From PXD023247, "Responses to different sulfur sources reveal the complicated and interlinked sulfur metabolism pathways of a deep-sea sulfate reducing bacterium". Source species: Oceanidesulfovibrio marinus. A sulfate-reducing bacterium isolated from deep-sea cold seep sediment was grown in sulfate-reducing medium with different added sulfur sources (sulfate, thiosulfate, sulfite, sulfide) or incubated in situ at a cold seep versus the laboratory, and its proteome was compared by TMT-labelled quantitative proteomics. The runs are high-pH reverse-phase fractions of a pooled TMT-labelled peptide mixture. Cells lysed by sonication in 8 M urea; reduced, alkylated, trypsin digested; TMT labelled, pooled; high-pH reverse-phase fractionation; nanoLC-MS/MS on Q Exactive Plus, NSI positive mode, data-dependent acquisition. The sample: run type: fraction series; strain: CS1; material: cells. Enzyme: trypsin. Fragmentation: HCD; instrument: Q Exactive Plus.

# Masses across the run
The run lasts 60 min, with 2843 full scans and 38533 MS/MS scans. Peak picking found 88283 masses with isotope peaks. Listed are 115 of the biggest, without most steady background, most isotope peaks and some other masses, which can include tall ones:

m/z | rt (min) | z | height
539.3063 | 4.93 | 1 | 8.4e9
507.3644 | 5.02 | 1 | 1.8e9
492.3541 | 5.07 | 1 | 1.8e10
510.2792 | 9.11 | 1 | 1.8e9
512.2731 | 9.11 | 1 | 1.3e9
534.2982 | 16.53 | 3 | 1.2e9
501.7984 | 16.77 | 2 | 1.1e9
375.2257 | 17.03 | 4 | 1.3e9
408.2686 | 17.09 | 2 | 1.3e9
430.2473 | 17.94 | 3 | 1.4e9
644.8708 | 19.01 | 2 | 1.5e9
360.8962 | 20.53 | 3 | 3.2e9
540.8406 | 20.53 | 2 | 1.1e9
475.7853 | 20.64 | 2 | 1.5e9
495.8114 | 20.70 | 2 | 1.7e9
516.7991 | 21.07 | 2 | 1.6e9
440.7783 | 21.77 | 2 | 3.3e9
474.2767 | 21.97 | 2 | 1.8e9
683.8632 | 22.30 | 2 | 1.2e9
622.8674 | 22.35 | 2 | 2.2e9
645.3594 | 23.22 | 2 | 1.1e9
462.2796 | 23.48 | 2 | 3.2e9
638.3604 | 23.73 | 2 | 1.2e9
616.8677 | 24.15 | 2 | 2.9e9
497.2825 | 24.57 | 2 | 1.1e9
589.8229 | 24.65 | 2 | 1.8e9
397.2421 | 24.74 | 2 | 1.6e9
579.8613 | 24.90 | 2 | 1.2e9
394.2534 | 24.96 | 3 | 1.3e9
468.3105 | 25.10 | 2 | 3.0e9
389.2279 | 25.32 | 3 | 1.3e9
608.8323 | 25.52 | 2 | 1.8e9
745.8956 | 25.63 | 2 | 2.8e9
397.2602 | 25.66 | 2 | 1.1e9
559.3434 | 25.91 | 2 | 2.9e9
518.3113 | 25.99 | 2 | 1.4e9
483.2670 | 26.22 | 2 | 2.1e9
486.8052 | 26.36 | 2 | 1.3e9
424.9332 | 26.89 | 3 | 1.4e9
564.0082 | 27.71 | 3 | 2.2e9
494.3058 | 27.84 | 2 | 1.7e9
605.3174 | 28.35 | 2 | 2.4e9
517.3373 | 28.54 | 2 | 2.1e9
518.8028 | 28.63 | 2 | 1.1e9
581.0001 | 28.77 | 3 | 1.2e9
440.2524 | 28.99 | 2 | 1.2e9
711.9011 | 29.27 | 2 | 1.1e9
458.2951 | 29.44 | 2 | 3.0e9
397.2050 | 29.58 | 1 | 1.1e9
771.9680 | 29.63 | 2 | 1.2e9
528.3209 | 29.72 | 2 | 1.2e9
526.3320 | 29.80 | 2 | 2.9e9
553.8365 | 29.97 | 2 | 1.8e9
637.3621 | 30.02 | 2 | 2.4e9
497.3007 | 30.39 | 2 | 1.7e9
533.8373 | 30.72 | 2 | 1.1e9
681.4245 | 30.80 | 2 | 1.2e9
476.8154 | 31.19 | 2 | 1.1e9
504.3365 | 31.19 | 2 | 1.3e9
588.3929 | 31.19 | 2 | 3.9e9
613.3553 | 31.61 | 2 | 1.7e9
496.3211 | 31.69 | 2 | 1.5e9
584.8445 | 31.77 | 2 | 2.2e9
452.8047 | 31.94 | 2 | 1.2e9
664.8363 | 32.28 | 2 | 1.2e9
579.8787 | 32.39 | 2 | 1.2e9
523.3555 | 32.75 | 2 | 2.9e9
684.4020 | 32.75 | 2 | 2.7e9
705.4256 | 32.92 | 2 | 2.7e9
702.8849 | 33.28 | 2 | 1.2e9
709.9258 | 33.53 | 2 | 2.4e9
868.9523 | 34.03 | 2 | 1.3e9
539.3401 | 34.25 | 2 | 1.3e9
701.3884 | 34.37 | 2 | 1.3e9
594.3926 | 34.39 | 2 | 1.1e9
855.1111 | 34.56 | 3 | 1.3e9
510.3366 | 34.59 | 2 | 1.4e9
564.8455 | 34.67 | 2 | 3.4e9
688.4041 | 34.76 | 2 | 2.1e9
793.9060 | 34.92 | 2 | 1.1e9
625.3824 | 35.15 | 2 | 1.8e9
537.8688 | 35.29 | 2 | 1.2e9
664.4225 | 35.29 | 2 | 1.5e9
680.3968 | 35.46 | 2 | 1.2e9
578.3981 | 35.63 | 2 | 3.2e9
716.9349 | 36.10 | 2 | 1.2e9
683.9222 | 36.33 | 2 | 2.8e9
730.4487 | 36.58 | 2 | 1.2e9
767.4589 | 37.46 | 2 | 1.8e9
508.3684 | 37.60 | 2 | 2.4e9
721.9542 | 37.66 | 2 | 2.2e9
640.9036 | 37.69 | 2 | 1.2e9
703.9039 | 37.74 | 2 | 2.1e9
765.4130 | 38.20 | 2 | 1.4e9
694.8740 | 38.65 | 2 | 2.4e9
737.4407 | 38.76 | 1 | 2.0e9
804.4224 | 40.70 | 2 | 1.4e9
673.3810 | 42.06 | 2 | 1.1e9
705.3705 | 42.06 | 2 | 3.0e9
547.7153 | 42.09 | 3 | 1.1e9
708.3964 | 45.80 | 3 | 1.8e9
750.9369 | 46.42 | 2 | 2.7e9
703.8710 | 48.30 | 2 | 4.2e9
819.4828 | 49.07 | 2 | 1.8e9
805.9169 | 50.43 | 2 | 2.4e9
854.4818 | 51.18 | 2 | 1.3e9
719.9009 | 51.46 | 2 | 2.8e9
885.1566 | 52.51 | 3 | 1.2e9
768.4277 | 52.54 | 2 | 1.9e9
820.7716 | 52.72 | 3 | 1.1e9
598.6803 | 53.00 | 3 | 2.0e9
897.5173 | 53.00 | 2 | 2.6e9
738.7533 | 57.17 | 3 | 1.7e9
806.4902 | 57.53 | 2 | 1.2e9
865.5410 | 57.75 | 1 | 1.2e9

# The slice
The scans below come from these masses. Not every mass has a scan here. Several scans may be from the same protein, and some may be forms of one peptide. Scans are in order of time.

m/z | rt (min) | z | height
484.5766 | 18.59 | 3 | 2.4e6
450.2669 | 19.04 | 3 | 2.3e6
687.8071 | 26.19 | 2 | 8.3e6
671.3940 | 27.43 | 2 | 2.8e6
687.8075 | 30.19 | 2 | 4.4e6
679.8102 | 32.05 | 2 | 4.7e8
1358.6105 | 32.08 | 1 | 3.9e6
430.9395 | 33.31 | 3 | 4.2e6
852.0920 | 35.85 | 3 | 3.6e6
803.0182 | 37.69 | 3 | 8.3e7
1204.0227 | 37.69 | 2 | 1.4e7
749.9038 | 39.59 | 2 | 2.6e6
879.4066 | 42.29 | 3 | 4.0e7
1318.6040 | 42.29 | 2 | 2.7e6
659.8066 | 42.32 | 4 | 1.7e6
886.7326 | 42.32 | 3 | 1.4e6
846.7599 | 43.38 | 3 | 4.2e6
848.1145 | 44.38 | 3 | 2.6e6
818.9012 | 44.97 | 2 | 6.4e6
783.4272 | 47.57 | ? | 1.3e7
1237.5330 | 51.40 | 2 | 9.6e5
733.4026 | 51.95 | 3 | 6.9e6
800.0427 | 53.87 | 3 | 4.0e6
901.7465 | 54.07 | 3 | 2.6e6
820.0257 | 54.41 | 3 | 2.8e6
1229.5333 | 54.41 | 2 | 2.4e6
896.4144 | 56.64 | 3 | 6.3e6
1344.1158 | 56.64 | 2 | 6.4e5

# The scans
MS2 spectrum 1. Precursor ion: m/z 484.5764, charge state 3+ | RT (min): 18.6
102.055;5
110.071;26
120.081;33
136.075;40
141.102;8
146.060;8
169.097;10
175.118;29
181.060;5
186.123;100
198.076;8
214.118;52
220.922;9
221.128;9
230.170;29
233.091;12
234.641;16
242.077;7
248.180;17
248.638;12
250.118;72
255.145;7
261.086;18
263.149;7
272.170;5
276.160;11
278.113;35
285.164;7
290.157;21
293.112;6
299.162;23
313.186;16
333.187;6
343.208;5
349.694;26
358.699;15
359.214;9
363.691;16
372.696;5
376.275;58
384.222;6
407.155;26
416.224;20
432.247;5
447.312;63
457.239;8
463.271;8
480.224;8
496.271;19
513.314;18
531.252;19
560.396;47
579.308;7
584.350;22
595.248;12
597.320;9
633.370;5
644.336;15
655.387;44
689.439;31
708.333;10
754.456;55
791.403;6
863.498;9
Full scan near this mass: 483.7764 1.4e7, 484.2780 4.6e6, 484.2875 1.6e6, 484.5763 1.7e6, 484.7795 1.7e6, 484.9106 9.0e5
Best match: [TMT6plex]-EHTFLDM[Oxidation]GTR (prob. 0.99)
Source protein: Xanthine dehydrogenase family protein molybdopterin-binding subunit (DQK91_14275, A0A6P1ZHZ8)
Fragment ions: 102.055: imm. E; 110.071: imm. H; 120.081: imm. F; 175.118: y1; 230.170: tag ion; 248.638: b2^2+; 290.157: b3-H2O^2+; 299.162: b3^2+; 333.187: y3; 359.214: b1; 363.691: b4-H2O^2+; 372.696: b4^2+; 416.224: y4-CH4SO; 480.224: y4; 496.271: b2; 531.252: y5-CH4SO; 579.308: b3-H2O; 595.248: y5; 597.320: b3; 644.336: y6-CH4SO; 708.333: y6; 791.403: y7-CH4SO

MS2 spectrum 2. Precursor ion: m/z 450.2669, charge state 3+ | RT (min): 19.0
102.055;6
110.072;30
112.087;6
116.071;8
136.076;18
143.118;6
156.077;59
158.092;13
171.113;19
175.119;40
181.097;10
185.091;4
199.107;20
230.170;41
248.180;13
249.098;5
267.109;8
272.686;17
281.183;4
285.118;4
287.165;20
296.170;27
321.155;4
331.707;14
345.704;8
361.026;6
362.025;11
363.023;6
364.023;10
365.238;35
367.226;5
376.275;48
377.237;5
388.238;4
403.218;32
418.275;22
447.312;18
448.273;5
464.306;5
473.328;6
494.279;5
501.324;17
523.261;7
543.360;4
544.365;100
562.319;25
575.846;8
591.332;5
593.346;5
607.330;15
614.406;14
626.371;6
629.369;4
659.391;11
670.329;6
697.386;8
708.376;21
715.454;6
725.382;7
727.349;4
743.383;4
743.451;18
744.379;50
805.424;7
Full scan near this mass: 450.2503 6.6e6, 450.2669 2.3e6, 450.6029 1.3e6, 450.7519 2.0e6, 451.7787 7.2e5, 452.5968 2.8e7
Best match: [TMT6plex]-PTYVDPAK[TMT6plex] (prob. 0.99)
Source protein: Adenylyl-sulfate reductase subunit beta (aprB, A0A6P1ZM66)
Fragment ions: 136.076: imm. Y; 230.170: tag ion; 272.686: y3^2+; 376.275: y1; 447.312: y2; 544.365: y3; 591.332: b3; 659.391: y4; 805.424: b5

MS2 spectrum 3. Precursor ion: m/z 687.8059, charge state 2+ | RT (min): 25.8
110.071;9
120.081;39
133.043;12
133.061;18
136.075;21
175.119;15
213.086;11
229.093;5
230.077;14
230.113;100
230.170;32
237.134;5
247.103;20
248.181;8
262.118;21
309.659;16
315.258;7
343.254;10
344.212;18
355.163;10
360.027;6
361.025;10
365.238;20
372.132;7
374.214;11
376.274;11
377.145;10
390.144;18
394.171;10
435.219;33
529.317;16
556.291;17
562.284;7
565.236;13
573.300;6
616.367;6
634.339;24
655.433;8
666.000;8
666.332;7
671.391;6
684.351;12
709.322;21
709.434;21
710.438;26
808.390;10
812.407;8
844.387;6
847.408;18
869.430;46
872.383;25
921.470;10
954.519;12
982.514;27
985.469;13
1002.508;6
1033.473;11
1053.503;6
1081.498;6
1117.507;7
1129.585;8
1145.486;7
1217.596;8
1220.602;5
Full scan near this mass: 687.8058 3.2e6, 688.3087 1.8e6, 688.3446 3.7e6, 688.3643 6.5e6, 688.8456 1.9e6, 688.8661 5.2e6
Best match: [TMT6plex]-TAC[Carbamidomethyl]M[Oxidation]YIC[Carbamidomethyl]PN (prob. 0.99)
Source protein: Adenylyl-sulfate reductase subunit beta (aprB, A0A6P1ZM66)
Fragment ions: 133.043: imm. C(cam); 133.061: y1; 136.075: imm. Y; 213.086: y2-NH3; 230.113: y2; 230.170: tag ion; 372.132: y3-H2O; 390.144: y3; 562.284: b3; 709.322: b4; 808.390: b5-CH4SO; 844.387: a5; 872.383: b5; 921.470: b6-CH4SO; 985.469: b6; 1081.498: b7-CH4SO

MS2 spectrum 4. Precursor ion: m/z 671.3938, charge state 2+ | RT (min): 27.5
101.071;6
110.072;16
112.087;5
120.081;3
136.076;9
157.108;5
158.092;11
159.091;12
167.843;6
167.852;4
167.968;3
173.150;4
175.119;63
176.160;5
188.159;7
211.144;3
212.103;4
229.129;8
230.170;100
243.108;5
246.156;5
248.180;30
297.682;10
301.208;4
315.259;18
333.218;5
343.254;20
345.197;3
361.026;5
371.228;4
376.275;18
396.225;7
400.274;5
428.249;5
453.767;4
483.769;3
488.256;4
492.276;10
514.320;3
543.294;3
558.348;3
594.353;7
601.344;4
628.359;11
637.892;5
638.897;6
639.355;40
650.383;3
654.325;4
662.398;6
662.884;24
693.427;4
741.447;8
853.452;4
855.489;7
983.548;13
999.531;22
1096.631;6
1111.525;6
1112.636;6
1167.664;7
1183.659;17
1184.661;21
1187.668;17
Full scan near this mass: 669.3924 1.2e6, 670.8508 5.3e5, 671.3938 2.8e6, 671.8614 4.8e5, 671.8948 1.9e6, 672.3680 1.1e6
Best match: [TMT6plex]-IGNNLNQIAR (prob. 0.99)
Source protein: MobC family plasmid mobilization relaxosome protein (E8L03_11415, A0ABX6NFZ1)
Fragment ions: 101.071: imm. Q; 112.087: imm. R-NH3; 157.108: y1-H2O; 158.092: y1-NH3; 175.119: y1; 229.129: y2-NH3; 230.170: tag ion; 246.156: y2; 315.259: a1; 343.254: b1; 400.274: b2; 514.320: b3; 601.344: y5; 628.359: b4; 662.884: p-NH3^2+; 741.447: b5; 855.489: b6; 983.548: b7; 999.531: y9; 1096.631: b8; 1167.664: b9

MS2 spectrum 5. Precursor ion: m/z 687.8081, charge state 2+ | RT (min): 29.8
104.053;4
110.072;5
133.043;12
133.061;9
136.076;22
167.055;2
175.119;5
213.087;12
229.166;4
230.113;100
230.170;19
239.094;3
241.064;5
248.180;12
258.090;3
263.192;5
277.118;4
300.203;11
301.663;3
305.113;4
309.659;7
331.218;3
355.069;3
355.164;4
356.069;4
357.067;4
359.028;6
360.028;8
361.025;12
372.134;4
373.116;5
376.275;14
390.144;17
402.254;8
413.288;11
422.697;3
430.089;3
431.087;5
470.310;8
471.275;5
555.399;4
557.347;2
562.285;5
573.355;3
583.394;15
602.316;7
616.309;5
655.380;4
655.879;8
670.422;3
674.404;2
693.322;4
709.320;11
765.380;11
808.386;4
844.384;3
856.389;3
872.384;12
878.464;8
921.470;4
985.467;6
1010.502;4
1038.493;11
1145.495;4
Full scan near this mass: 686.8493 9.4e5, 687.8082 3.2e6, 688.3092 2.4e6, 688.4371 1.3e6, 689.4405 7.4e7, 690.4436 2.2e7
The same precursor as scan 3, but 4 min later. Recurring here: scan 3's b3, b4, b5, b6, y1, y2 and y3.
Best match: [TMT6plex]-TAC[Carbamidomethyl]M[Oxidation]YIC[Carbamidomethyl]PN (prob. 0.99)
Source protein: Adenylyl-sulfate reductase subunit beta (aprB, A0A6P1ZM66)
Fragment ions: 104.053: imm. M; 133.043: imm. C(cam); 133.061: y1; 136.076: imm. Y; 213.087: y2-NH3; 230.113: y2; 230.170: tag ion; 258.090: C[Carbamidomethyl]P internal; 331.218: b1; 372.134: y3-H2O; 373.116: y3-NH3; 390.144: y3; 402.254: b2; 562.285: b3; 709.320: b4; 808.386: b5-CH4SO; 844.384: a5; 872.384: b5; 921.470: b6-CH4SO; 985.467: b6; 1145.495: b7

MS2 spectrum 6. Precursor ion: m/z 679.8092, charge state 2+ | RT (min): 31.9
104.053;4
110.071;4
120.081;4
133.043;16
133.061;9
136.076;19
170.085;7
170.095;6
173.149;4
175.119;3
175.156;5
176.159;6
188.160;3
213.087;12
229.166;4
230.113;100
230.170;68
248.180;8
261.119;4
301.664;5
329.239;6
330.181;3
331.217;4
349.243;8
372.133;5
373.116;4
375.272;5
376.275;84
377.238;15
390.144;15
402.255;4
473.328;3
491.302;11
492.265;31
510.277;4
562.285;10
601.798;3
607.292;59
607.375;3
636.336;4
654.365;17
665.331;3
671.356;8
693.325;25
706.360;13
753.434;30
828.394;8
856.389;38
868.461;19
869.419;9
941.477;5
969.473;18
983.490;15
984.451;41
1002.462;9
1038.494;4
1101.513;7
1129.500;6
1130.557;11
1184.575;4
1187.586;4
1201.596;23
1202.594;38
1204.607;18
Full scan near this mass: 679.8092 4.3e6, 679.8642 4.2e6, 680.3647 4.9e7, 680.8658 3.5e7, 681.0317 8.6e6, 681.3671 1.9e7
Against scan 3, this peptide measures about 15.99 Da lighter. Shared peaks include that scan's b3, y1, y2 and y3. Moved by the same mass: scan 3's b4 to 693.325, b5 to 856.389, b6 to 969.473.
Best match: [TMT6plex]-TAC[Carbamidomethyl]MYIC[Carbamidomethyl]PN (prob. 0.99)
Source protein: Adenylyl-sulfate reductase subunit beta (aprB, A0A6P1ZM66)
Fragment ions: 104.053: imm. M; 133.043: imm. C(cam); 133.061: y1; 136.076: imm. Y; 213.087: y2-NH3; 230.113: y2; 230.170: tag ion; 331.217: b1; 372.133: y3-H2O; 373.116: y3-NH3; 390.144: y3; 402.255: b2; 562.285: b3; 665.331: a4; 693.325: b4; 828.394: a5; 856.389: b5; 941.477: a6; 969.473: b6; 1101.513: a7; 1129.500: b7

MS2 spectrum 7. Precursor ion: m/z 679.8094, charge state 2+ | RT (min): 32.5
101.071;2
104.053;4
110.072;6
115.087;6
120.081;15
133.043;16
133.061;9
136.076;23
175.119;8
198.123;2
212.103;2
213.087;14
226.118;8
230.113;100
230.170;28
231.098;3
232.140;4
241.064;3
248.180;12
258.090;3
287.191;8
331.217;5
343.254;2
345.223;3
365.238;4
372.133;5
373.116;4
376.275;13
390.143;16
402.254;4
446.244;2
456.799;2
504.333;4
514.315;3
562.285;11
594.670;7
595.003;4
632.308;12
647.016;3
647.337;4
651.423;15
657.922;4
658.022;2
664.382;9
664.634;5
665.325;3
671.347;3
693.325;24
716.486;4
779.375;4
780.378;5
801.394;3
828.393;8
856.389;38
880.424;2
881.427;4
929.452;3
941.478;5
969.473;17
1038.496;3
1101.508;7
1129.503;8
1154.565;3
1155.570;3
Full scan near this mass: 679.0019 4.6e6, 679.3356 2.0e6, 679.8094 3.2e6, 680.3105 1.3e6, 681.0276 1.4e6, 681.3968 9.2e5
Same precursor as scan 6. Shared peaks include that scan's b3, b4, b5, b6, b7, y1, y2 and y3.
Best match: [TMT6plex]-TAC[Carbamidomethyl]MYIC[Carbamidomethyl]PN (prob. 0.99)
Source protein: Adenylyl-sulfate reductase subunit beta (aprB, A0A6P1ZM66)
Fragment ions: 104.053: imm. M; 133.043: imm. C(cam); 133.061: y1; 136.076: imm. Y; 212.103: y2-H2O; 213.087: y2-NH3; 230.113: y2; 230.170: tag ion; 258.090: C[Carbamidomethyl]P internal; 331.217: b1; 372.133: y3-H2O; 373.116: y3-NH3; 390.143: y3; 402.254: b2; 562.285: b3; 693.325: b4; 828.393: a5; 856.389: b5; 941.478: a6; 969.473: b6; 1101.508: a7; 1129.503: b7

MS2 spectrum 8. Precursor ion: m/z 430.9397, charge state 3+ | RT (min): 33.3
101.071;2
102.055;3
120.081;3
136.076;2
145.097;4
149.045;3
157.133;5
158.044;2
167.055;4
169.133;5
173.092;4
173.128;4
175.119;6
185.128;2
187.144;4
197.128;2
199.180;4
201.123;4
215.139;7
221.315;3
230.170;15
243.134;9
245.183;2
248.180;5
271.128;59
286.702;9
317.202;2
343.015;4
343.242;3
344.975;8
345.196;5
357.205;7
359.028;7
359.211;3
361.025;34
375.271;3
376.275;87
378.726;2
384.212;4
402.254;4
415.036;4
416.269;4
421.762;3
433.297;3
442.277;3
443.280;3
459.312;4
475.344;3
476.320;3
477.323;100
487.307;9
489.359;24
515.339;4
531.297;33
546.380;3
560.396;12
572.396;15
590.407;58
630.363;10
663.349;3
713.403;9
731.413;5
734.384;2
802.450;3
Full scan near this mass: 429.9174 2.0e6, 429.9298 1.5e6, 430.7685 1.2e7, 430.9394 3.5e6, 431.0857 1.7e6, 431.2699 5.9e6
Best match: [TMT6plex]-SVDVTALK[TMT6plex] (prob. 0.99)
Source protein: Xanthine dehydrogenase family protein molybdopterin-binding subunit (DQK91_14275, A0A6P1ZHZ8)
Fragment ions: 230.170: tag ion; 245.183: y2^2+; 317.202: b1; 376.275: y1; 416.269: b2; 489.359: y2; 531.297: b3; 560.396: y3; 630.363: b4; 713.403: b5-H2O; 731.413: b5; 802.450: b6

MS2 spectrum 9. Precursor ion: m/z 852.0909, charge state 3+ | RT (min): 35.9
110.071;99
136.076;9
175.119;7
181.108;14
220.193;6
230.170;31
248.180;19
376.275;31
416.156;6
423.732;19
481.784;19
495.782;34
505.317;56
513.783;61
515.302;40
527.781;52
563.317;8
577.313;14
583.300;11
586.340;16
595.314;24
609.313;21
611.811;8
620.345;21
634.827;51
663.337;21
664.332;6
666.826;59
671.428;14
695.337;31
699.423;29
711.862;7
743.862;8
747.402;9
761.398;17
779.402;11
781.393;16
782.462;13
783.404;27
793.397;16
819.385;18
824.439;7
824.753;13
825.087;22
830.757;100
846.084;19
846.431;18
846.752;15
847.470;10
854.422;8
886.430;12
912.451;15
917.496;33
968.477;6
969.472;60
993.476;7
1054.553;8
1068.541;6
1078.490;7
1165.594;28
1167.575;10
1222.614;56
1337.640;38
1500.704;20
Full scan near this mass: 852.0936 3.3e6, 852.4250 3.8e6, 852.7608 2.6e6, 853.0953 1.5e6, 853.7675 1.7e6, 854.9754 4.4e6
Best match: [TMT6plex]-GLDAIM[Oxidation]AHYDGPVGEYDEK[TMT6plex] (prob. 0.99)
Source protein: Pyridoxamine 5'-phosphate oxidase family protein (E8L03_11725, A0ABX6NHM3)
Fragment ions: 110.071: imm. H; 136.076: imm. Y; 230.170: tag ion; 376.275: y1; 416.156: HYD internal; 505.317: y2; 515.302: b3; 527.781: b8^2+; 583.300: y8^2+; 586.340: b4; 609.313: b9^2+; 611.811: y9^2+; 620.345: y3; 666.826: b10^2+; 671.428: a5; 695.337: b11^2+; 699.423: b5; 743.862: b12^2+; 782.462: b6-CH4SO; 783.404: y4; 793.397: b13^2+; 819.385: y12^2+; 830.757: p-CH4SO^3+; 846.084: p-H2O^3+; 886.430: b15^2+; 912.451: y5; 917.496: b7; 969.472: y6; 1054.553: b8; 1068.541: y7; 1165.594: y8; 1222.614: y9; 1337.640: y10; 1500.704: y11

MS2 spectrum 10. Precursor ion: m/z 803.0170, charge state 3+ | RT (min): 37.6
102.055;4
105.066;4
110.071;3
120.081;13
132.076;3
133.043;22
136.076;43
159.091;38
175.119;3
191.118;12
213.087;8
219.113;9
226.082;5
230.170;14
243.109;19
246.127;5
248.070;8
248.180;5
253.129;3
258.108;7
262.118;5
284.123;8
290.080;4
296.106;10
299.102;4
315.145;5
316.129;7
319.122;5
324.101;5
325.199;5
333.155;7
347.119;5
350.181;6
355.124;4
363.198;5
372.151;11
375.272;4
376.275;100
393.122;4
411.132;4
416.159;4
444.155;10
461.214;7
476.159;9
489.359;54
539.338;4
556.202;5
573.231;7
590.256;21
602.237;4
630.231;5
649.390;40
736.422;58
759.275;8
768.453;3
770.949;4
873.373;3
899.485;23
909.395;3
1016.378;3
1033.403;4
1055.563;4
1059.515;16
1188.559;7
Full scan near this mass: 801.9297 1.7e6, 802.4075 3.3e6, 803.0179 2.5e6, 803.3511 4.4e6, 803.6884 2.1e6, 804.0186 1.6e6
Best match: AFNQEPDAC[Carbamidomethyl]WEC[Carbamidomethyl]YSC[Carbamidomethyl]IK[TMT6plex] (prob. 0.99)
Source protein: Adenylyl-sulfate reductase subunit beta (aprB, A0A6P1ZM66)
Fragment ions: 102.055: imm. E; 120.081: imm. F; 133.043: imm. C(cam); 136.076: imm. Y; 159.091: imm. W; 191.118: a2; 213.087: PD internal; 219.113: b2; 230.170: tag ion; 243.109: NQ internal; 248.070: SC[Carbamidomethyl] internal; 258.108: QE internal; 262.118: FN internal; 284.123: PDA internal; 290.080: EC[Carbamidomethyl] internal; 296.106: C[Carbamidomethyl]Y-CO internal; 315.145: b3-H2O; 316.129: b3-NH3; 319.122: C[Carbamidomethyl]W-CO internal; 324.101: C[Carbamidomethyl]Y internal; 325.199: y3^2+; 333.155: b3; 347.119: C[Carbamidomethyl]W internal; 372.151: NQE internal; 376.275: y1; 393.122: C[Carbamidomethyl]YS-H2O internal; 411.132: C[Carbamidomethyl]YS internal; 444.155: PDAC[Carbamidomethyl] internal; 461.214: b4; 476.159: C[Carbamidomethyl]WE internal; 489.359: y2; 573.231: b5-NH3; 590.256: b5; 630.231: PDAC[Carbamidomethyl]W internal; 649.390: y3; 736.422: y4; 759.275: PDAC[Carbamidomethyl]WE internal; 873.373: b8; 899.485: y5; 909.395: y12^2+; 1016.378: b9-NH3; 1033.403: b9; 1059.515: y6; 1188.559: y7

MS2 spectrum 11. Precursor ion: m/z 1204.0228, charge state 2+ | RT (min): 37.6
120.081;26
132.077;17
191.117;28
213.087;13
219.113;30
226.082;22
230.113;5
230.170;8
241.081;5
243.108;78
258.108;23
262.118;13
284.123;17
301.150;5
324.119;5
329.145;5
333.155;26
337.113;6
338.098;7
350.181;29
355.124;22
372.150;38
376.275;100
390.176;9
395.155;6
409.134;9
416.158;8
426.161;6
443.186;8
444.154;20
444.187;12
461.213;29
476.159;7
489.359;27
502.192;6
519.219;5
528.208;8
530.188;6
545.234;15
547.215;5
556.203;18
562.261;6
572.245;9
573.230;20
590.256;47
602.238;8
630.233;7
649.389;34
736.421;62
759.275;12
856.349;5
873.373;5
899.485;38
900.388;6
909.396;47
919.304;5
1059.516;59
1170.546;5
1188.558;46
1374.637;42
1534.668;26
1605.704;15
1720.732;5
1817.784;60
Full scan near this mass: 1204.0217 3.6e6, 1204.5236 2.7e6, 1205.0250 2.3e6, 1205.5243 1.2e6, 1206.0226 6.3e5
Same neutral mass as scan 10, in a different charge state and at about the same time. Shared peaks include scan 10's y1, y2, y3, y4, y5, y6, y7 and y12^2+.
Best match: AFNQEPDAC[Carbamidomethyl]WEC[Carbamidomethyl]YSC[Carbamidomethyl]IK[TMT6plex] (prob. 0.99)
Source protein: Adenylyl-sulfate reductase subunit beta (aprB, A0A6P1ZM66)
Fragment ions: 120.081: imm. F; 191.117: a2; 213.087: PD internal; 219.113: b2; 230.113: QE-CO internal; 230.170: tag ion; 243.108: NQ internal; 258.108: QE internal; 262.118: FN internal; 284.123: PDA internal; 333.155: b3; 372.150: NQE internal; 376.275: y1; 390.176: FNQ internal; 444.154: PDAC[Carbamidomethyl] internal; 444.187: b4-NH3; 461.213: b4; 476.159: C[Carbamidomethyl]WE internal; 489.359: y2; 519.219: FNQE internal; 562.261: a5; 572.245: b5-H2O; 573.230: b5-NH3; 590.256: b5; 630.233: PDAC[Carbamidomethyl]W internal; 649.389: y3; 736.421: y4; 759.275: PDAC[Carbamidomethyl]WE internal; 856.349: b8-NH3; 873.373: b8; 899.485: y5; 900.388: y12-H2O^2+; 909.396: y12^2+; 1059.516: y6; 1170.546: y7-H2O; 1188.558: y7; 1374.637: y8; 1534.668: y9; 1605.704: y10; 1720.732: y11; 1817.784: y12

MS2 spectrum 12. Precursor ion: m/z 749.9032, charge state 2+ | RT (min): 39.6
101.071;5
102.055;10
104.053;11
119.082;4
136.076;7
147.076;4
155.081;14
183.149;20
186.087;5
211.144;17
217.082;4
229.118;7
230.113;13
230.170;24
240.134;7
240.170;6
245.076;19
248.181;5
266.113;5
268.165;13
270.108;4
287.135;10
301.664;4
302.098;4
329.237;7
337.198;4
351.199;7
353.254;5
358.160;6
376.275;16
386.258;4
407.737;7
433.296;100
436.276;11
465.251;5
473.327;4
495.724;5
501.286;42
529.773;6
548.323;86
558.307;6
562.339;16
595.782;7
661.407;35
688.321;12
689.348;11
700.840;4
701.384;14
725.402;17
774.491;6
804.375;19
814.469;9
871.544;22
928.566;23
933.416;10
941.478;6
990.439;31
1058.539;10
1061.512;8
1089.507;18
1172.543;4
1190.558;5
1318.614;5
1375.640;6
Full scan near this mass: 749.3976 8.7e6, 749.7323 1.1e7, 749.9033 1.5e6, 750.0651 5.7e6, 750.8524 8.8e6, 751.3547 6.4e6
Best match: [TMT6plex]-DYYAYAFK[TMT6plex] (prob. 0.60)
Source protein: Uncharacterized protein (E8L03_05840, A0ABX6NCZ8), if the peptide is right
Fragment ions: 136.076: imm. Y; 230.170: tag ion; 376.275: y1

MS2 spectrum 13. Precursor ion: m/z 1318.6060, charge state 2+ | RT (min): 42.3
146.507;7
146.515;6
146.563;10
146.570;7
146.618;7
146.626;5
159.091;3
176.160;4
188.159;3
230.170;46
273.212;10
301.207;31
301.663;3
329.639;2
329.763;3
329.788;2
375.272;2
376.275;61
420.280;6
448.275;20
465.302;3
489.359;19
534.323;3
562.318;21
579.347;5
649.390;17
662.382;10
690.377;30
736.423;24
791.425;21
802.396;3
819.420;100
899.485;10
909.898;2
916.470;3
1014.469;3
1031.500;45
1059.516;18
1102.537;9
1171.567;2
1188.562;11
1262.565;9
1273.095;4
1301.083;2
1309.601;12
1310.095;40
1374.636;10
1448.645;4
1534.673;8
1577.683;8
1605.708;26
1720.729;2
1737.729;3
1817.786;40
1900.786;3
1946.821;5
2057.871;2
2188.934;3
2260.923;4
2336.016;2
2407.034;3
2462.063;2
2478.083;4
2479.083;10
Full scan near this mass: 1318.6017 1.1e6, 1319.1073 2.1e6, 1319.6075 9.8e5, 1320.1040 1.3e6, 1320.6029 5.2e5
Relative to scan 11, the neutral mass is about 229.17 Da heavier. Shared peaks include that scan's y5, y6, y7, y8, y9, y10, y11 and y12. Moved by the same mass: that scan's b2 to 448.275, b3 to 562.318, b4 to 690.377, b5 to 819.420, b8 to 1102.537.
Best match: [TMT6plex]-AFNQEPDAC[Carbamidomethyl]WEC[Carbamidomethyl]YSC[Carbamidomethyl]IK[TMT6plex] (prob. 0.99)
Source protein: Adenylyl-sulfate reductase subunit beta (aprB, A0A6P1ZM66)
Fragment ions: 159.091: imm. W; 230.170: tag ion; 273.212: a1; 301.207: b1; 376.275: y1; 420.280: a2; 448.275: b2; 489.359: y2; 534.323: a3; 562.318: b3; 649.390: y3; 662.382: a4; 690.377: b4; 736.423: y4; 791.425: a5; 802.396: b5-NH3; 819.420: b5; 899.485: y5; 916.470: b6; 1014.469: b7-NH3; 1031.500: b7; 1059.516: y6; 1102.537: b8; 1188.562: y7; 1262.565: b9; 1309.601: p-H2O^2+; 1310.095: p-NH3^2+; 1374.636: y8; 1448.645: b10; 1534.673: y9; 1577.683: b11; 1605.708: y10; 1720.729: y11; 1737.729: b12; 1817.786: y12; 1900.786: b13; 1946.821: y13; 2057.871: y14-NH3; 2188.934: y15; 2260.923: b16; 2336.016: y16

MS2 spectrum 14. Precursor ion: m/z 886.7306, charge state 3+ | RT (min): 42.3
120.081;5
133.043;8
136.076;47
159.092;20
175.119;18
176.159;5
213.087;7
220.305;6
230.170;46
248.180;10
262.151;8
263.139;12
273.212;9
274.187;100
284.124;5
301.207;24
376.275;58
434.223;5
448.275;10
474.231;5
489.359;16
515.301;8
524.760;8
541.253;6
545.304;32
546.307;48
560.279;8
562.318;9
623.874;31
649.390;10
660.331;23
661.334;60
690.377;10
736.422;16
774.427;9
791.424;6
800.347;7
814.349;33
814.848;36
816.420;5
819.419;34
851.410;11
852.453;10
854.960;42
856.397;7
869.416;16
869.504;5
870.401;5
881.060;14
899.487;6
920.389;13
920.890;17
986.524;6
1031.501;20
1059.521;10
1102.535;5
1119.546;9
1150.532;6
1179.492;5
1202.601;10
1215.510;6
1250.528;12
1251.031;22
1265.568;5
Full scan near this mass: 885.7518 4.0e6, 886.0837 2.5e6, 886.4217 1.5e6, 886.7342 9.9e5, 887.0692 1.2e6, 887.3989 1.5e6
Relative to scan 13, the neutral mass is about 21.97 Da heavier. Shared peaks include scan 13's b7, b8, y1, y2, y3, y4, y5 and y6.
Best match: [TMT6plex]-AFNQEPDAC[Carbamidomethyl]WEC[Carbamidomethyl]YSC[Carbamidomethyl]IK[TMT6plex] plus a sodium ion in place of a proton (+21.982 Da), site not determined (prob. 0.90)
Source protein: Adenylyl-sulfate reductase subunit beta (aprB, A0A6P1ZM66)
Fragment ions: 120.081: imm. F; 133.043: imm. C(cam); 136.076: imm. Y; 159.092: imm. W; 230.170: tag ion; 273.212: a1; 284.124: PDA internal; 301.207: b1; 376.275: y1; 448.275: b2; 489.359: y2; 562.318: b3; 649.390: y3; 690.377: b4; 736.422: y4; 791.424: a5; 814.349: y10^2+; 814.848: y10^2+ M+1; 819.419: b5; 881.060: p-NH3^3+; 899.487: y5; 920.389: y12^2+; 920.890: y12^2+ M+1; 1031.501: b7; 1059.521: y6; 1102.535: b8; 1179.492: y16^2+

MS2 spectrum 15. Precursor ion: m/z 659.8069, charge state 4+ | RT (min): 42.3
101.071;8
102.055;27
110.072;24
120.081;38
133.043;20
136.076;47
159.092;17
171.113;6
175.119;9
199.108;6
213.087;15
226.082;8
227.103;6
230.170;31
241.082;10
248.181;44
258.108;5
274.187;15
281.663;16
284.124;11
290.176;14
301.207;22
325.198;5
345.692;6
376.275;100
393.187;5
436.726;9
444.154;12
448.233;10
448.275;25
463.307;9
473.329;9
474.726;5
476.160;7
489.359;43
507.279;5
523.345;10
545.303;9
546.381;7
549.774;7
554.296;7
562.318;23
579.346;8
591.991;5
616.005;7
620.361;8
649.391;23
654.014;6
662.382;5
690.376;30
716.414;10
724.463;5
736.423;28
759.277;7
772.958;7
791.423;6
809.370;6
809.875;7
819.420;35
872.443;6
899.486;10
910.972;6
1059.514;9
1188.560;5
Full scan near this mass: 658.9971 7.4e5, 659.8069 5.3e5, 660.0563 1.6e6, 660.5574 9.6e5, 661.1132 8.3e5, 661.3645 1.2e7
The same neutral mass as scan 13, in a different charge state and at about the same time. The peaks in common include scan 13's b5, y1, y2, y3, y4, y5, y6 and y7.
Best match: [TMT6plex]-AFNQEPDAC[Carbamidomethyl]WEC[Carbamidomethyl]YSC[Carbamidomethyl]IK[TMT6plex] (prob. 0.99)
Source protein: Adenylyl-sulfate reductase subunit beta (aprB, A0A6P1ZM66)
Fragment ions: 101.071: imm. Q; 102.055: imm. E; 120.081: imm. F; 133.043: imm. C(cam); 136.076: imm. Y; 159.092: imm. W; 199.108: EP-CO internal; 213.087: PD internal; 227.103: EP internal; 230.170: tag ion; 258.108: QE internal; 284.124: PDA internal; 301.207: b1; 325.198: y3^2+; 376.275: y1; 444.154: PDAC[Carbamidomethyl] internal; 448.275: b2; 476.160: C[Carbamidomethyl]WE internal; 489.359: y2; 562.318: b3; 649.391: y3; 662.382: a4; 690.376: b4; 736.423: y4; 759.277: PDAC[Carbamidomethyl]WE internal; 791.423: a5; 819.420: b5; 899.486: y5; 1059.514: y6; 1188.560: y7

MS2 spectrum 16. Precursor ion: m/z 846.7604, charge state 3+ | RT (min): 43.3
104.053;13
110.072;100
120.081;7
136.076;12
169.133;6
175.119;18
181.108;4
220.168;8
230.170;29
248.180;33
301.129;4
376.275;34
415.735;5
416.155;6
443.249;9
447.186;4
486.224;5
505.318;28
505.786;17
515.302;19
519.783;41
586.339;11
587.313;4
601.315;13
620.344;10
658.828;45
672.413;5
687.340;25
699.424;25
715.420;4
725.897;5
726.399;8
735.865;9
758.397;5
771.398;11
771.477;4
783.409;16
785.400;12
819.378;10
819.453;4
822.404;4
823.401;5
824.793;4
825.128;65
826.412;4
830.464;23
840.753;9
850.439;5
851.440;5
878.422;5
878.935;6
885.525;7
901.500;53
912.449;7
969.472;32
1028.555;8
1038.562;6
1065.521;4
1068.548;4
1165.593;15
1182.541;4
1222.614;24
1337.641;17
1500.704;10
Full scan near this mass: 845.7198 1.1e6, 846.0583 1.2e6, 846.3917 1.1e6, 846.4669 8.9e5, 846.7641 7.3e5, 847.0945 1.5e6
Compared with scan 9, the neutral mass is about 15.99 Da lighter. Recurring here: that scan's y5, y6, y7, y8, y9, y10, y11 and y12^2+. Moved by the same mass, divided by the ion's charge: that scan's b7 to 901.500, b8 to 1038.562, b8^2+ to 519.783, b9^2+ to 601.315, b10^2+ to 658.828.
Best match: [TMT6plex]-GLDAIMAHYDGPVGEYDEK[TMT6plex] (prob. 0.99)
Source protein: Pyridoxamine 5'-phosphate oxidase family protein (E8L03_11725, A0ABX6NHM3)
Fragment ions: 104.053: imm. M; 110.072: imm. H; 136.076: imm. Y; 230.170: tag ion; 301.129: HY internal; 376.275: y1; 416.155: HYD internal; 505.318: y2; 515.302: b3; 519.783: b8^2+; 586.339: b4; 601.315: b9^2+; 620.344: y3; 658.828: b10^2+; 687.340: b11^2+; 699.424: b5; 735.865: b12^2+; 783.409: y4; 785.400: b13^2+; 819.378: y12^2+; 830.464: b6; 840.753: p-H2O^3+; 901.500: b7; 912.449: y5; 969.472: y6; 1038.562: b8; 1068.548: y7; 1165.593: y8; 1222.614: y9; 1337.641: y10; 1500.704: y11

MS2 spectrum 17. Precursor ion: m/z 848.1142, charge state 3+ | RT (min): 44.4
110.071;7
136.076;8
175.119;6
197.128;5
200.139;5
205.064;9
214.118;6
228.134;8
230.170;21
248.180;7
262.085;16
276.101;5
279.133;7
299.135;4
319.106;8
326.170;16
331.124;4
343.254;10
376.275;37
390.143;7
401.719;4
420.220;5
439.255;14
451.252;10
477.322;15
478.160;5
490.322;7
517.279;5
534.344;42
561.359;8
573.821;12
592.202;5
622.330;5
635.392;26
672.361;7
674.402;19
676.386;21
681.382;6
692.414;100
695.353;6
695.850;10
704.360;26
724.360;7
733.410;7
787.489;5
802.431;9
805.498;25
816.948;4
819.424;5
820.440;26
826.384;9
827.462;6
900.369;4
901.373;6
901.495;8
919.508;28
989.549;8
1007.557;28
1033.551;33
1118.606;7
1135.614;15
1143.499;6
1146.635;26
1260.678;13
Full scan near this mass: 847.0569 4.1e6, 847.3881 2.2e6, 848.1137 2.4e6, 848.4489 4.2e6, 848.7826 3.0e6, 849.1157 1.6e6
Best match: [TMT6plex]-LFADGSVNLNM[Oxidation]GASDIGTGTK[TMT6plex] (prob. 0.99)
Source protein: Xanthine dehydrogenase family protein molybdopterin-binding subunit (DQK91_14275, A0A6P1ZHZ8)
Fragment ions: 200.139: NL-CO internal; 205.064: M[Oxidation]G internal; 214.118: VN internal; 228.134: NL internal; 230.170: tag ion; 262.085: NM[Oxidation] internal; 276.101: M[Oxidation]GA internal; 319.106: NM[Oxidation]G internal; 331.124: ADGS internal; 343.254: b1; 376.275: y1; 390.143: NM[Oxidation]GA internal; 477.322: y2; 490.322: b2; 534.344: y3; 561.359: b3; 635.392: y4; 674.402: y5-H2O; 676.386: b4; 692.414: y5; 733.410: b5; 787.489: y6-H2O; 802.431: b6-H2O; 805.498: y6; 820.440: b6; 901.495: b7-H2O; 919.508: b7; 989.549: y8-H2O; 1007.557: y8; 1033.551: b8; 1135.614: y10; 1146.635: b9; 1260.678: b10

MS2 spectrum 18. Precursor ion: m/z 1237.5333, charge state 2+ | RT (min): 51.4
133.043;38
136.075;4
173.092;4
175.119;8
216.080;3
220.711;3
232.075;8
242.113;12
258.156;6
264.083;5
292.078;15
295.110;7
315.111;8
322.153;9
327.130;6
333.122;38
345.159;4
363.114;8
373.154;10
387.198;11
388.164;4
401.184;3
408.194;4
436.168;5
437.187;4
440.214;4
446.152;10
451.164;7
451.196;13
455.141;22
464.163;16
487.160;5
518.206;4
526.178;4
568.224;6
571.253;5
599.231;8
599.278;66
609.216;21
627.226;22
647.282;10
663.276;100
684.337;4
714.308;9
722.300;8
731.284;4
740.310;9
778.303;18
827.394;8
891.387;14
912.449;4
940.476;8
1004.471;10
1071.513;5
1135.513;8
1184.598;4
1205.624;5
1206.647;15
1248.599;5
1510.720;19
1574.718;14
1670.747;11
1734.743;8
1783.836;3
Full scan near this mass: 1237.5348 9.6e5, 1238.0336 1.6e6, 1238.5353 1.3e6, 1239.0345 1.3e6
Best match: TAC[Carbamidomethyl]MYIC[Carbamidomethyl]PNDLMILDPDEM[Oxidation]R (prob. 0.99)
Source protein: Adenylyl-sulfate reductase subunit beta (aprB, A0A6P1ZM66)
Fragment ions: 133.043: imm. C(cam); 136.075: imm. Y; 173.092: b2; 175.119: y1; 232.075: AC[Carbamidomethyl] internal; 258.156: y2-CH4SO; 264.083: C[Carbamidomethyl]M-CO internal; 292.078: C[Carbamidomethyl]M internal; 295.110: MY internal; 315.111: b3-H2O; 322.153: y2; 327.130: PND internal; 333.122: b3; 363.114: AC[Carbamidomethyl]M internal; 387.198: y3-CH4SO; 408.194: MYI internal; 436.168: a4; 437.187: YIC[Carbamidomethyl] internal; 440.214: PNDL internal; 446.152: b4-H2O; 451.196: y3; 455.141: C[Carbamidomethyl]MY internal; 464.163: b4; 487.160: C[Carbamidomethyl]PND internal; 526.178: AC[Carbamidomethyl]MY internal; 568.224: C[Carbamidomethyl]MYI internal; 571.253: PNDLM internal; 599.231: a5; 599.278: y5-CH4SO; 609.216: b5-H2O; 627.226: b5; 663.276: y5; 684.337: PNDLMI internal; 714.308: y6-CH4SO; 722.300: b6-H2O; 740.310: b6; 778.303: y6; 827.394: y7-CH4SO; 891.387: y7; 940.476: y8-CH4SO; 1004.471: y8; 1071.513: y9-CH4SO; 1135.513: y9; 1184.598: y10-CH4SO; 1248.599: y10; 1510.720: y13-CH4SO; 1574.718: y13; 1670.747: y14-CH4SO; 1734.743: y14; 1783.836: y15-CH4SO

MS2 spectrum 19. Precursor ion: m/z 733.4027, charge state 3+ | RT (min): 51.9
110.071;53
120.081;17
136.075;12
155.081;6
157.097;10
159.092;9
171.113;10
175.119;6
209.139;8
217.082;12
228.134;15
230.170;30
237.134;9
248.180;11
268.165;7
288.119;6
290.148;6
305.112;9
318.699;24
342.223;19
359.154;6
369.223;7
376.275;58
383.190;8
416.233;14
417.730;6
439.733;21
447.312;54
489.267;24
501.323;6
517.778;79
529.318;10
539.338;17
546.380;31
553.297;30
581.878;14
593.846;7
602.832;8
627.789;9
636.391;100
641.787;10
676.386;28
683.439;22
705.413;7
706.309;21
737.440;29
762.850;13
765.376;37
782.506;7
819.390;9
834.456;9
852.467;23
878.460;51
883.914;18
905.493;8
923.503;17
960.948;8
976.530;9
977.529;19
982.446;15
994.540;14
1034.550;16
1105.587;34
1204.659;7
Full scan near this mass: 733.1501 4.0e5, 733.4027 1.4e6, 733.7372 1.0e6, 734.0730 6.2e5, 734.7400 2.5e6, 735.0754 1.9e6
Best match: [TMT6plex]-YEGWIVGAVAADTPYK[TMT6plex] (prob. 0.99)
Source protein: Xanthine dehydrogenase family protein molybdopterin-binding subunit (DQK91_14275, A0A6P1ZHZ8)
Fragment ions: 136.075: imm. Y; 157.097: VG internal; 159.092: imm. W; 171.113: AV internal; 217.082: DT internal; 228.134: VGA internal; 230.170: tag ion; 288.119: ADT internal; 318.699: y3^2+; 359.154: AADT internal; 369.223: y4^2+; 376.275: y1; 417.730: y5-H2O^2+; 539.338: y2; 636.391: y3; 737.440: y4; 765.376: b4; 834.456: y5-H2O; 852.467: y5; 878.460: b5; 905.493: y6-H2O; 923.503: y6; 976.530: y7-H2O; 977.529: b6; 994.540: y7; 1034.550: b7; 1105.587: b8; 1204.659: b9

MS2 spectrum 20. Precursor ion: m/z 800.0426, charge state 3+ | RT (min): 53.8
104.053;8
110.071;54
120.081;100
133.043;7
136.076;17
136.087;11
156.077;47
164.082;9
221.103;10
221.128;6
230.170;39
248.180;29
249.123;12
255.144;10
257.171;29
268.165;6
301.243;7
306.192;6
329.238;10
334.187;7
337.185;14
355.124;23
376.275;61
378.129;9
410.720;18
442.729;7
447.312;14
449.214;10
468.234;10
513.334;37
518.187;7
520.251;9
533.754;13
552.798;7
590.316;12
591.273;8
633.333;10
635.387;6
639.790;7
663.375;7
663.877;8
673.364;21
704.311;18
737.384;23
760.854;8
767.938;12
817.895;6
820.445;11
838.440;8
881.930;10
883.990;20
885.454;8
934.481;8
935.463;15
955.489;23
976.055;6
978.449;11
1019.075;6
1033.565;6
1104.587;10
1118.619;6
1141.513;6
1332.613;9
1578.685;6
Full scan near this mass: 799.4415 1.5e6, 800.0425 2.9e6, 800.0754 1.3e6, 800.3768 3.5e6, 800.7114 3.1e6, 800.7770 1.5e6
Best match: [TMT6plex]-VTC[Carbamidomethyl]FFAFDDMDFC[Carbamidomethyl]HK[TMT6plex] (prob. 0.99)
Source protein: Uncharacterized protein (E8L03_15345, A0ABX6NI07)
Fragment ions: 104.053: imm. M; 110.071: imm. H; 120.081: imm. F; 133.043: imm. C(cam); 230.170: tag ion; 257.171: y2^2+; 301.243: a1; 329.238: b1; 337.185: y3^2+; 376.275: y1; 378.129: FDD internal; 410.720: y4^2+; 468.234: y5^2+; 513.334: y2; 533.754: y6^2+; 590.316: b3; 591.273: y7^2+; 673.364: y3; 737.384: b4; 935.463: y5; 955.489: b6; 1332.613: b9; 1578.685: b11

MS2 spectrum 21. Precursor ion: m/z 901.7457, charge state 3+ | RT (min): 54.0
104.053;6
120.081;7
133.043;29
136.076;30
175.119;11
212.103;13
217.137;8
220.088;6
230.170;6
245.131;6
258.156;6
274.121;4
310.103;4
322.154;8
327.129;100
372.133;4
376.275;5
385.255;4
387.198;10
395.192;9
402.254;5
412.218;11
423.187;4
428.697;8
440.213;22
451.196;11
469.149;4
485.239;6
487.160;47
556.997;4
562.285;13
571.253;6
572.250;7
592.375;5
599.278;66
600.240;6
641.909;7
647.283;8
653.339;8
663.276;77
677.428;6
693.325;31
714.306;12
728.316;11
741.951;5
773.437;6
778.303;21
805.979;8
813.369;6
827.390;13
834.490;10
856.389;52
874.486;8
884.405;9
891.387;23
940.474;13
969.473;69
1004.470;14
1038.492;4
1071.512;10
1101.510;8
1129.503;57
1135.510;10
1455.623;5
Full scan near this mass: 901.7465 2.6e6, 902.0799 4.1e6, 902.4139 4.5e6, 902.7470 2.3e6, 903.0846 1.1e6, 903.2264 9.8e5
Relative to scan 18, this peptide measures about 229.16 Da heavier. Recurring here: scan 18's y1, y2, y3, y5, y6, y7, y8 and y9. Shifted by that mass: scan 18's b2 to 402.254, b3 to 562.285, b4 to 693.325, b5 to 856.389, b6 to 969.473.
Best match: [TMT6plex]-TAC[Carbamidomethyl]MYIC[Carbamidomethyl]PNDLMILDPDEM[Oxidation]R (prob. 0.99)
Source protein: Adenylyl-sulfate reductase subunit beta (aprB, A0A6P1ZM66)
Fragment ions: 104.053: imm. M; 133.043: imm. C(cam); 136.076: imm. Y; 175.119: y1; 212.103: PN internal; 217.137: LM-CO internal; 230.170: tag ion; 245.131: LM internal; 258.156: y2-CH4SO; 274.121: IC[Carbamidomethyl] internal; 322.154: y2; 327.129: PND internal; 372.133: C[Carbamidomethyl]PN internal; 387.198: y3-CH4SO; 402.254: b2; 440.213: PNDL internal; 451.196: y3; 487.160: C[Carbamidomethyl]PND internal; 562.285: b3; 571.253: PNDLM internal; 599.278: y5-CH4SO; 663.276: y5; 693.325: b4; 714.306: y6-CH4SO; 778.303: y6; 827.390: y7-CH4SO; 856.389: b5; 891.387: y7; 940.474: y8-CH4SO; 969.473: b6; 1004.470: y8; 1071.512: y9-CH4SO; 1101.510: a7; 1129.503: b7; 1135.510: y9; 1455.623: b10

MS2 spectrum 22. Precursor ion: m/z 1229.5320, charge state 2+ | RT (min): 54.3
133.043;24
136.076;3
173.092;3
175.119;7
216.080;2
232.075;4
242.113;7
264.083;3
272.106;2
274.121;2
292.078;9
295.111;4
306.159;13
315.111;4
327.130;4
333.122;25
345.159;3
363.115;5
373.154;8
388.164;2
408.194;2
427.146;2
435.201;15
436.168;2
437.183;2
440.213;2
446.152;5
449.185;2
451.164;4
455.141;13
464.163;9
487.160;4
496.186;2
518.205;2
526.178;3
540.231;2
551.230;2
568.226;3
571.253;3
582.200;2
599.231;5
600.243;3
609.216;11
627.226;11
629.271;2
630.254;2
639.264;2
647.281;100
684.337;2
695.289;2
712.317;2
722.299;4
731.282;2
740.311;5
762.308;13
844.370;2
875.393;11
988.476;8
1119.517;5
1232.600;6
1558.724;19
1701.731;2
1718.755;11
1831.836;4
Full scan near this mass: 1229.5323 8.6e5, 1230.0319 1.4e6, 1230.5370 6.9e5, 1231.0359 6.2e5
Against scan 18, the neutral mass is about 16.00 Da lighter. The peaks in common include scan 18's b2, b3, b4, b5, b6 and y1. Moved by the same mass: scan 18's y2 to 306.159, y3 to 435.201, y5 to 647.281, y6 to 762.308, y7 to 875.393.
Best match: TAC[Carbamidomethyl]MYIC[Carbamidomethyl]PNDLMILDPDEMR (prob. 0.99)
Source protein: Adenylyl-sulfate reductase subunit beta (aprB, A0A6P1ZM66)
Fragment ions: 133.043: imm. C(cam); 136.076: imm. Y; 173.092: b2; 175.119: y1; 232.075: AC[Carbamidomethyl] internal; 264.083: C[Carbamidomethyl]M-CO internal; 274.121: IC[Carbamidomethyl] internal; 292.078: C[Carbamidomethyl]M internal; 295.111: MY internal; 306.159: y2; 315.111: b3-H2O; 327.130: PND internal; 333.122: b3; 363.115: AC[Carbamidomethyl]M internal; 408.194: MYI internal; 435.201: y3; 436.168: a4; 437.183: YIC[Carbamidomethyl] internal; 440.213: PNDL internal; 446.152: b4-H2O; 455.141: C[Carbamidomethyl]MY internal; 464.163: b4; 487.160: C[Carbamidomethyl]PND internal; 526.178: AC[Carbamidomethyl]MY internal; 568.226: C[Carbamidomethyl]MYI internal; 571.253: PNDLM internal; 599.231: a5; 609.216: b5-H2O; 627.226: b5; 629.271: y5-H2O; 630.254: y5-NH3; 647.281: y5; 684.337: PNDLMI internal; 712.317: a6; 722.299: b6-H2O; 740.311: b6; 762.308: y6; 875.393: y7; 988.476: y8; 1119.517: y9; 1232.600: y10; 1558.724: y13; 1701.731: y14-NH3; 1718.755: y14; 1831.836: y15

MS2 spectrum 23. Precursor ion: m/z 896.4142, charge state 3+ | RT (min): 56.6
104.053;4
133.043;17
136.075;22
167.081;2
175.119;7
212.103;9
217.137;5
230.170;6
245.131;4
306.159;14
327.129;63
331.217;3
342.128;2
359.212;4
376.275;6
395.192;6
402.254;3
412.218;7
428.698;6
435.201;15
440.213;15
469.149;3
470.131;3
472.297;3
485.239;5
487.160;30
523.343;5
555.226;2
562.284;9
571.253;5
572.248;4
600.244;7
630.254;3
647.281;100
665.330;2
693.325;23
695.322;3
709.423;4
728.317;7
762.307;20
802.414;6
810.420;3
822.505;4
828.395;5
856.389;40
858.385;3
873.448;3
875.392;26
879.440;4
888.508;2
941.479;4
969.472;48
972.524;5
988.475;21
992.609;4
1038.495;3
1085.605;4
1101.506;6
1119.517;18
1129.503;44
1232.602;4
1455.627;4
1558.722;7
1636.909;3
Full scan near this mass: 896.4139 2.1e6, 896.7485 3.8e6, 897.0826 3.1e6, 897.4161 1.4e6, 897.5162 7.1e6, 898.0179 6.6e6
Against scan 22, this peptide measures about 229.17 Da heavier. Recurring here: that scan's y3, y5, y6, y7, y8, y9, y10 and y13. Moved by the same mass: that scan's b2 to 402.254, b3 to 562.284, b4 to 693.325, b5 to 856.389, b6 to 969.472.
Best match: [TMT6plex]-TAC[Carbamidomethyl]MYIC[Carbamidomethyl]PNDLMILDPDEMR (prob. 0.99)
Source protein: Adenylyl-sulfate reductase subunit beta (aprB, A0A6P1ZM66)
Fragment ions: 104.053: imm. M; 133.043: imm. C(cam); 136.075: imm. Y; 175.119: y1; 212.103: PN internal; 217.137: LM-CO internal; 230.170: tag ion; 245.131: LM internal; 306.159: y2; 327.129: PND internal; 331.217: b1; 342.128: PDE internal; 402.254: b2; 435.201: y3; 440.213: PNDL internal; 487.160: C[Carbamidomethyl]PND internal; 562.284: b3; 571.253: PNDLM internal; 630.254: y5-NH3; 647.281: y5; 665.330: a4; 693.325: b4; 762.307: y6; 828.395: a5; 856.389: b5; 875.392: y7; 941.479: a6; 969.472: b6; 988.475: y8; 1101.506: y9-H2O; 1119.517: y9; 1129.503: b7; 1232.602: y10; 1455.627: b10; 1558.722: y13

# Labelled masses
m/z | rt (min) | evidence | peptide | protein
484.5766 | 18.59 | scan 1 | [TMT6plex]-EHTFLDM[Oxidation]GTR | Xanthine dehydrogenase family protein molybdopterin-binding subunit (A0A6P1ZHZ8)
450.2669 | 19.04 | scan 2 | [TMT6plex]-PTYVDPAK[TMT6plex] | aprB
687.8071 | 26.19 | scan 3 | [TMT6plex]-TAC[Carbamidomethyl]M[Oxidation]YIC[Carbamidomethyl]PN | aprB
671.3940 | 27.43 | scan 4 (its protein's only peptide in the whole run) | [TMT6plex]-IGNNLNQIAR | MobC family plasmid mobilization relaxosome protein (A0ABX6NFZ1) (rests on one peptide)
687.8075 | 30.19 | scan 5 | [TMT6plex]-TAC[Carbamidomethyl]M[Oxidation]YIC[Carbamidomethyl]PN | aprB
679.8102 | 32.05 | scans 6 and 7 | [TMT6plex]-TAC[Carbamidomethyl]MYIC[Carbamidomethyl]PN | aprB
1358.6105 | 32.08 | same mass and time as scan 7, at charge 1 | [TMT6plex]-TAC[Carbamidomethyl]MYIC[Carbamidomethyl]PN | aprB
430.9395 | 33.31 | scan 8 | [TMT6plex]-SVDVTALK[TMT6plex] | Xanthine dehydrogenase family protein molybdopterin-binding subunit (A0A6P1ZHZ8)
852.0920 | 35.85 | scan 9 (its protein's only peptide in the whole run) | [TMT6plex]-GLDAIM[Oxidation]AHYDGPVGEYDEK[TMT6plex] | Pyridoxamine 5'-phosphate oxidase family protein (A0ABX6NHM3) (rests on one peptide)
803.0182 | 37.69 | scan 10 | AFNQEPDAC[Carbamidomethyl]WEC[Carbamidomethyl]YSC[Carbamidomethyl]IK[TMT6plex] | aprB
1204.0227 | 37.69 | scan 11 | AFNQEPDAC[Carbamidomethyl]WEC[Carbamidomethyl]YSC[Carbamidomethyl]IK[TMT6plex] | aprB
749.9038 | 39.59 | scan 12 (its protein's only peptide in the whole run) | [TMT6plex]-DYYAYAFK[TMT6plex] (uncertain) | Uncharacterized protein (A0ABX6NCZ8), if the peptide is right (rests on one peptide)
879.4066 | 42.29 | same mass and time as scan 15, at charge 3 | [TMT6plex]-AFNQEPDAC[Carbamidomethyl]WEC[Carbamidomethyl]YSC[Carbamidomethyl]IK[TMT6plex] | aprB
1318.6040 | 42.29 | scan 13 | [TMT6plex]-AFNQEPDAC[Carbamidomethyl]WEC[Carbamidomethyl]YSC[Carbamidomethyl]IK[TMT6plex] | aprB
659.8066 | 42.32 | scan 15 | [TMT6plex]-AFNQEPDAC[Carbamidomethyl]WEC[Carbamidomethyl]YSC[Carbamidomethyl]IK[TMT6plex] | aprB
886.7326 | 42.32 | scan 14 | [TMT6plex]-AFNQEPDAC[Carbamidomethyl]WEC[Carbamidomethyl]YSC[Carbamidomethyl]IK[TMT6plex] + a sodium ion in place of a proton (+21.982 Da) (site open) | aprB
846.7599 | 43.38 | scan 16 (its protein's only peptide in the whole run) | [TMT6plex]-GLDAIMAHYDGPVGEYDEK[TMT6plex] | Pyridoxamine 5'-phosphate oxidase family protein (A0ABX6NHM3) (rests on one peptide)
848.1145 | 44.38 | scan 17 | [TMT6plex]-LFADGSVNLNM[Oxidation]GASDIGTGTK[TMT6plex] | Xanthine dehydrogenase family protein molybdopterin-binding subunit (A0A6P1ZHZ8)
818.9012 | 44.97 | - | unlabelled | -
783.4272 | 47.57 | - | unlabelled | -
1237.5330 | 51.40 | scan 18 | TAC[Carbamidomethyl]MYIC[Carbamidomethyl]PNDLMILDPDEM[Oxidation]R | aprB
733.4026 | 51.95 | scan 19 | [TMT6plex]-YEGWIVGAVAADTPYK[TMT6plex] | Xanthine dehydrogenase family protein molybdopterin-binding subunit (A0A6P1ZHZ8)
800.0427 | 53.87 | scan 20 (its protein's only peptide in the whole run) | [TMT6plex]-VTC[Carbamidomethyl]FFAFDDMDFC[Carbamidomethyl]HK[TMT6plex] | Uncharacterized protein (A0ABX6NI07) (rests on one peptide)
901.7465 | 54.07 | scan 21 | [TMT6plex]-TAC[Carbamidomethyl]MYIC[Carbamidomethyl]PNDLMILDPDEM[Oxidation]R | aprB
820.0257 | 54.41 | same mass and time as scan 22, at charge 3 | TAC[Carbamidomethyl]MYIC[Carbamidomethyl]PNDLMILDPDEMR | aprB
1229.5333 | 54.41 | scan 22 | TAC[Carbamidomethyl]MYIC[Carbamidomethyl]PNDLMILDPDEMR | aprB
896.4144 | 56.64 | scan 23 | [TMT6plex]-TAC[Carbamidomethyl]MYIC[Carbamidomethyl]PNDLMILDPDEMR | aprB
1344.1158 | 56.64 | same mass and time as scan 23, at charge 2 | [TMT6plex]-TAC[Carbamidomethyl]MYIC[Carbamidomethyl]PNDLMILDPDEMR | aprB

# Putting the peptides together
- Scans 1, 8, 17 and 19: 4 peptides of Xanthine dehydrogenase family protein molybdopterin-binding subunit (DQK91_14275, A0A6P1ZHZ8). These scans cover residues 124-139, 296-305, 482-502 and 591-598 of its 772 residues.
- Scans 2, 3, 5, 6, 7, 10, 11, 13, 14, 15, 18, 21, 22 and 23: 4 peptides of Adenylyl-sulfate reductase subunit beta (aprB, A0A6P1ZM66). These scans cover residues 2-9 and 19-55 of its 167 residues.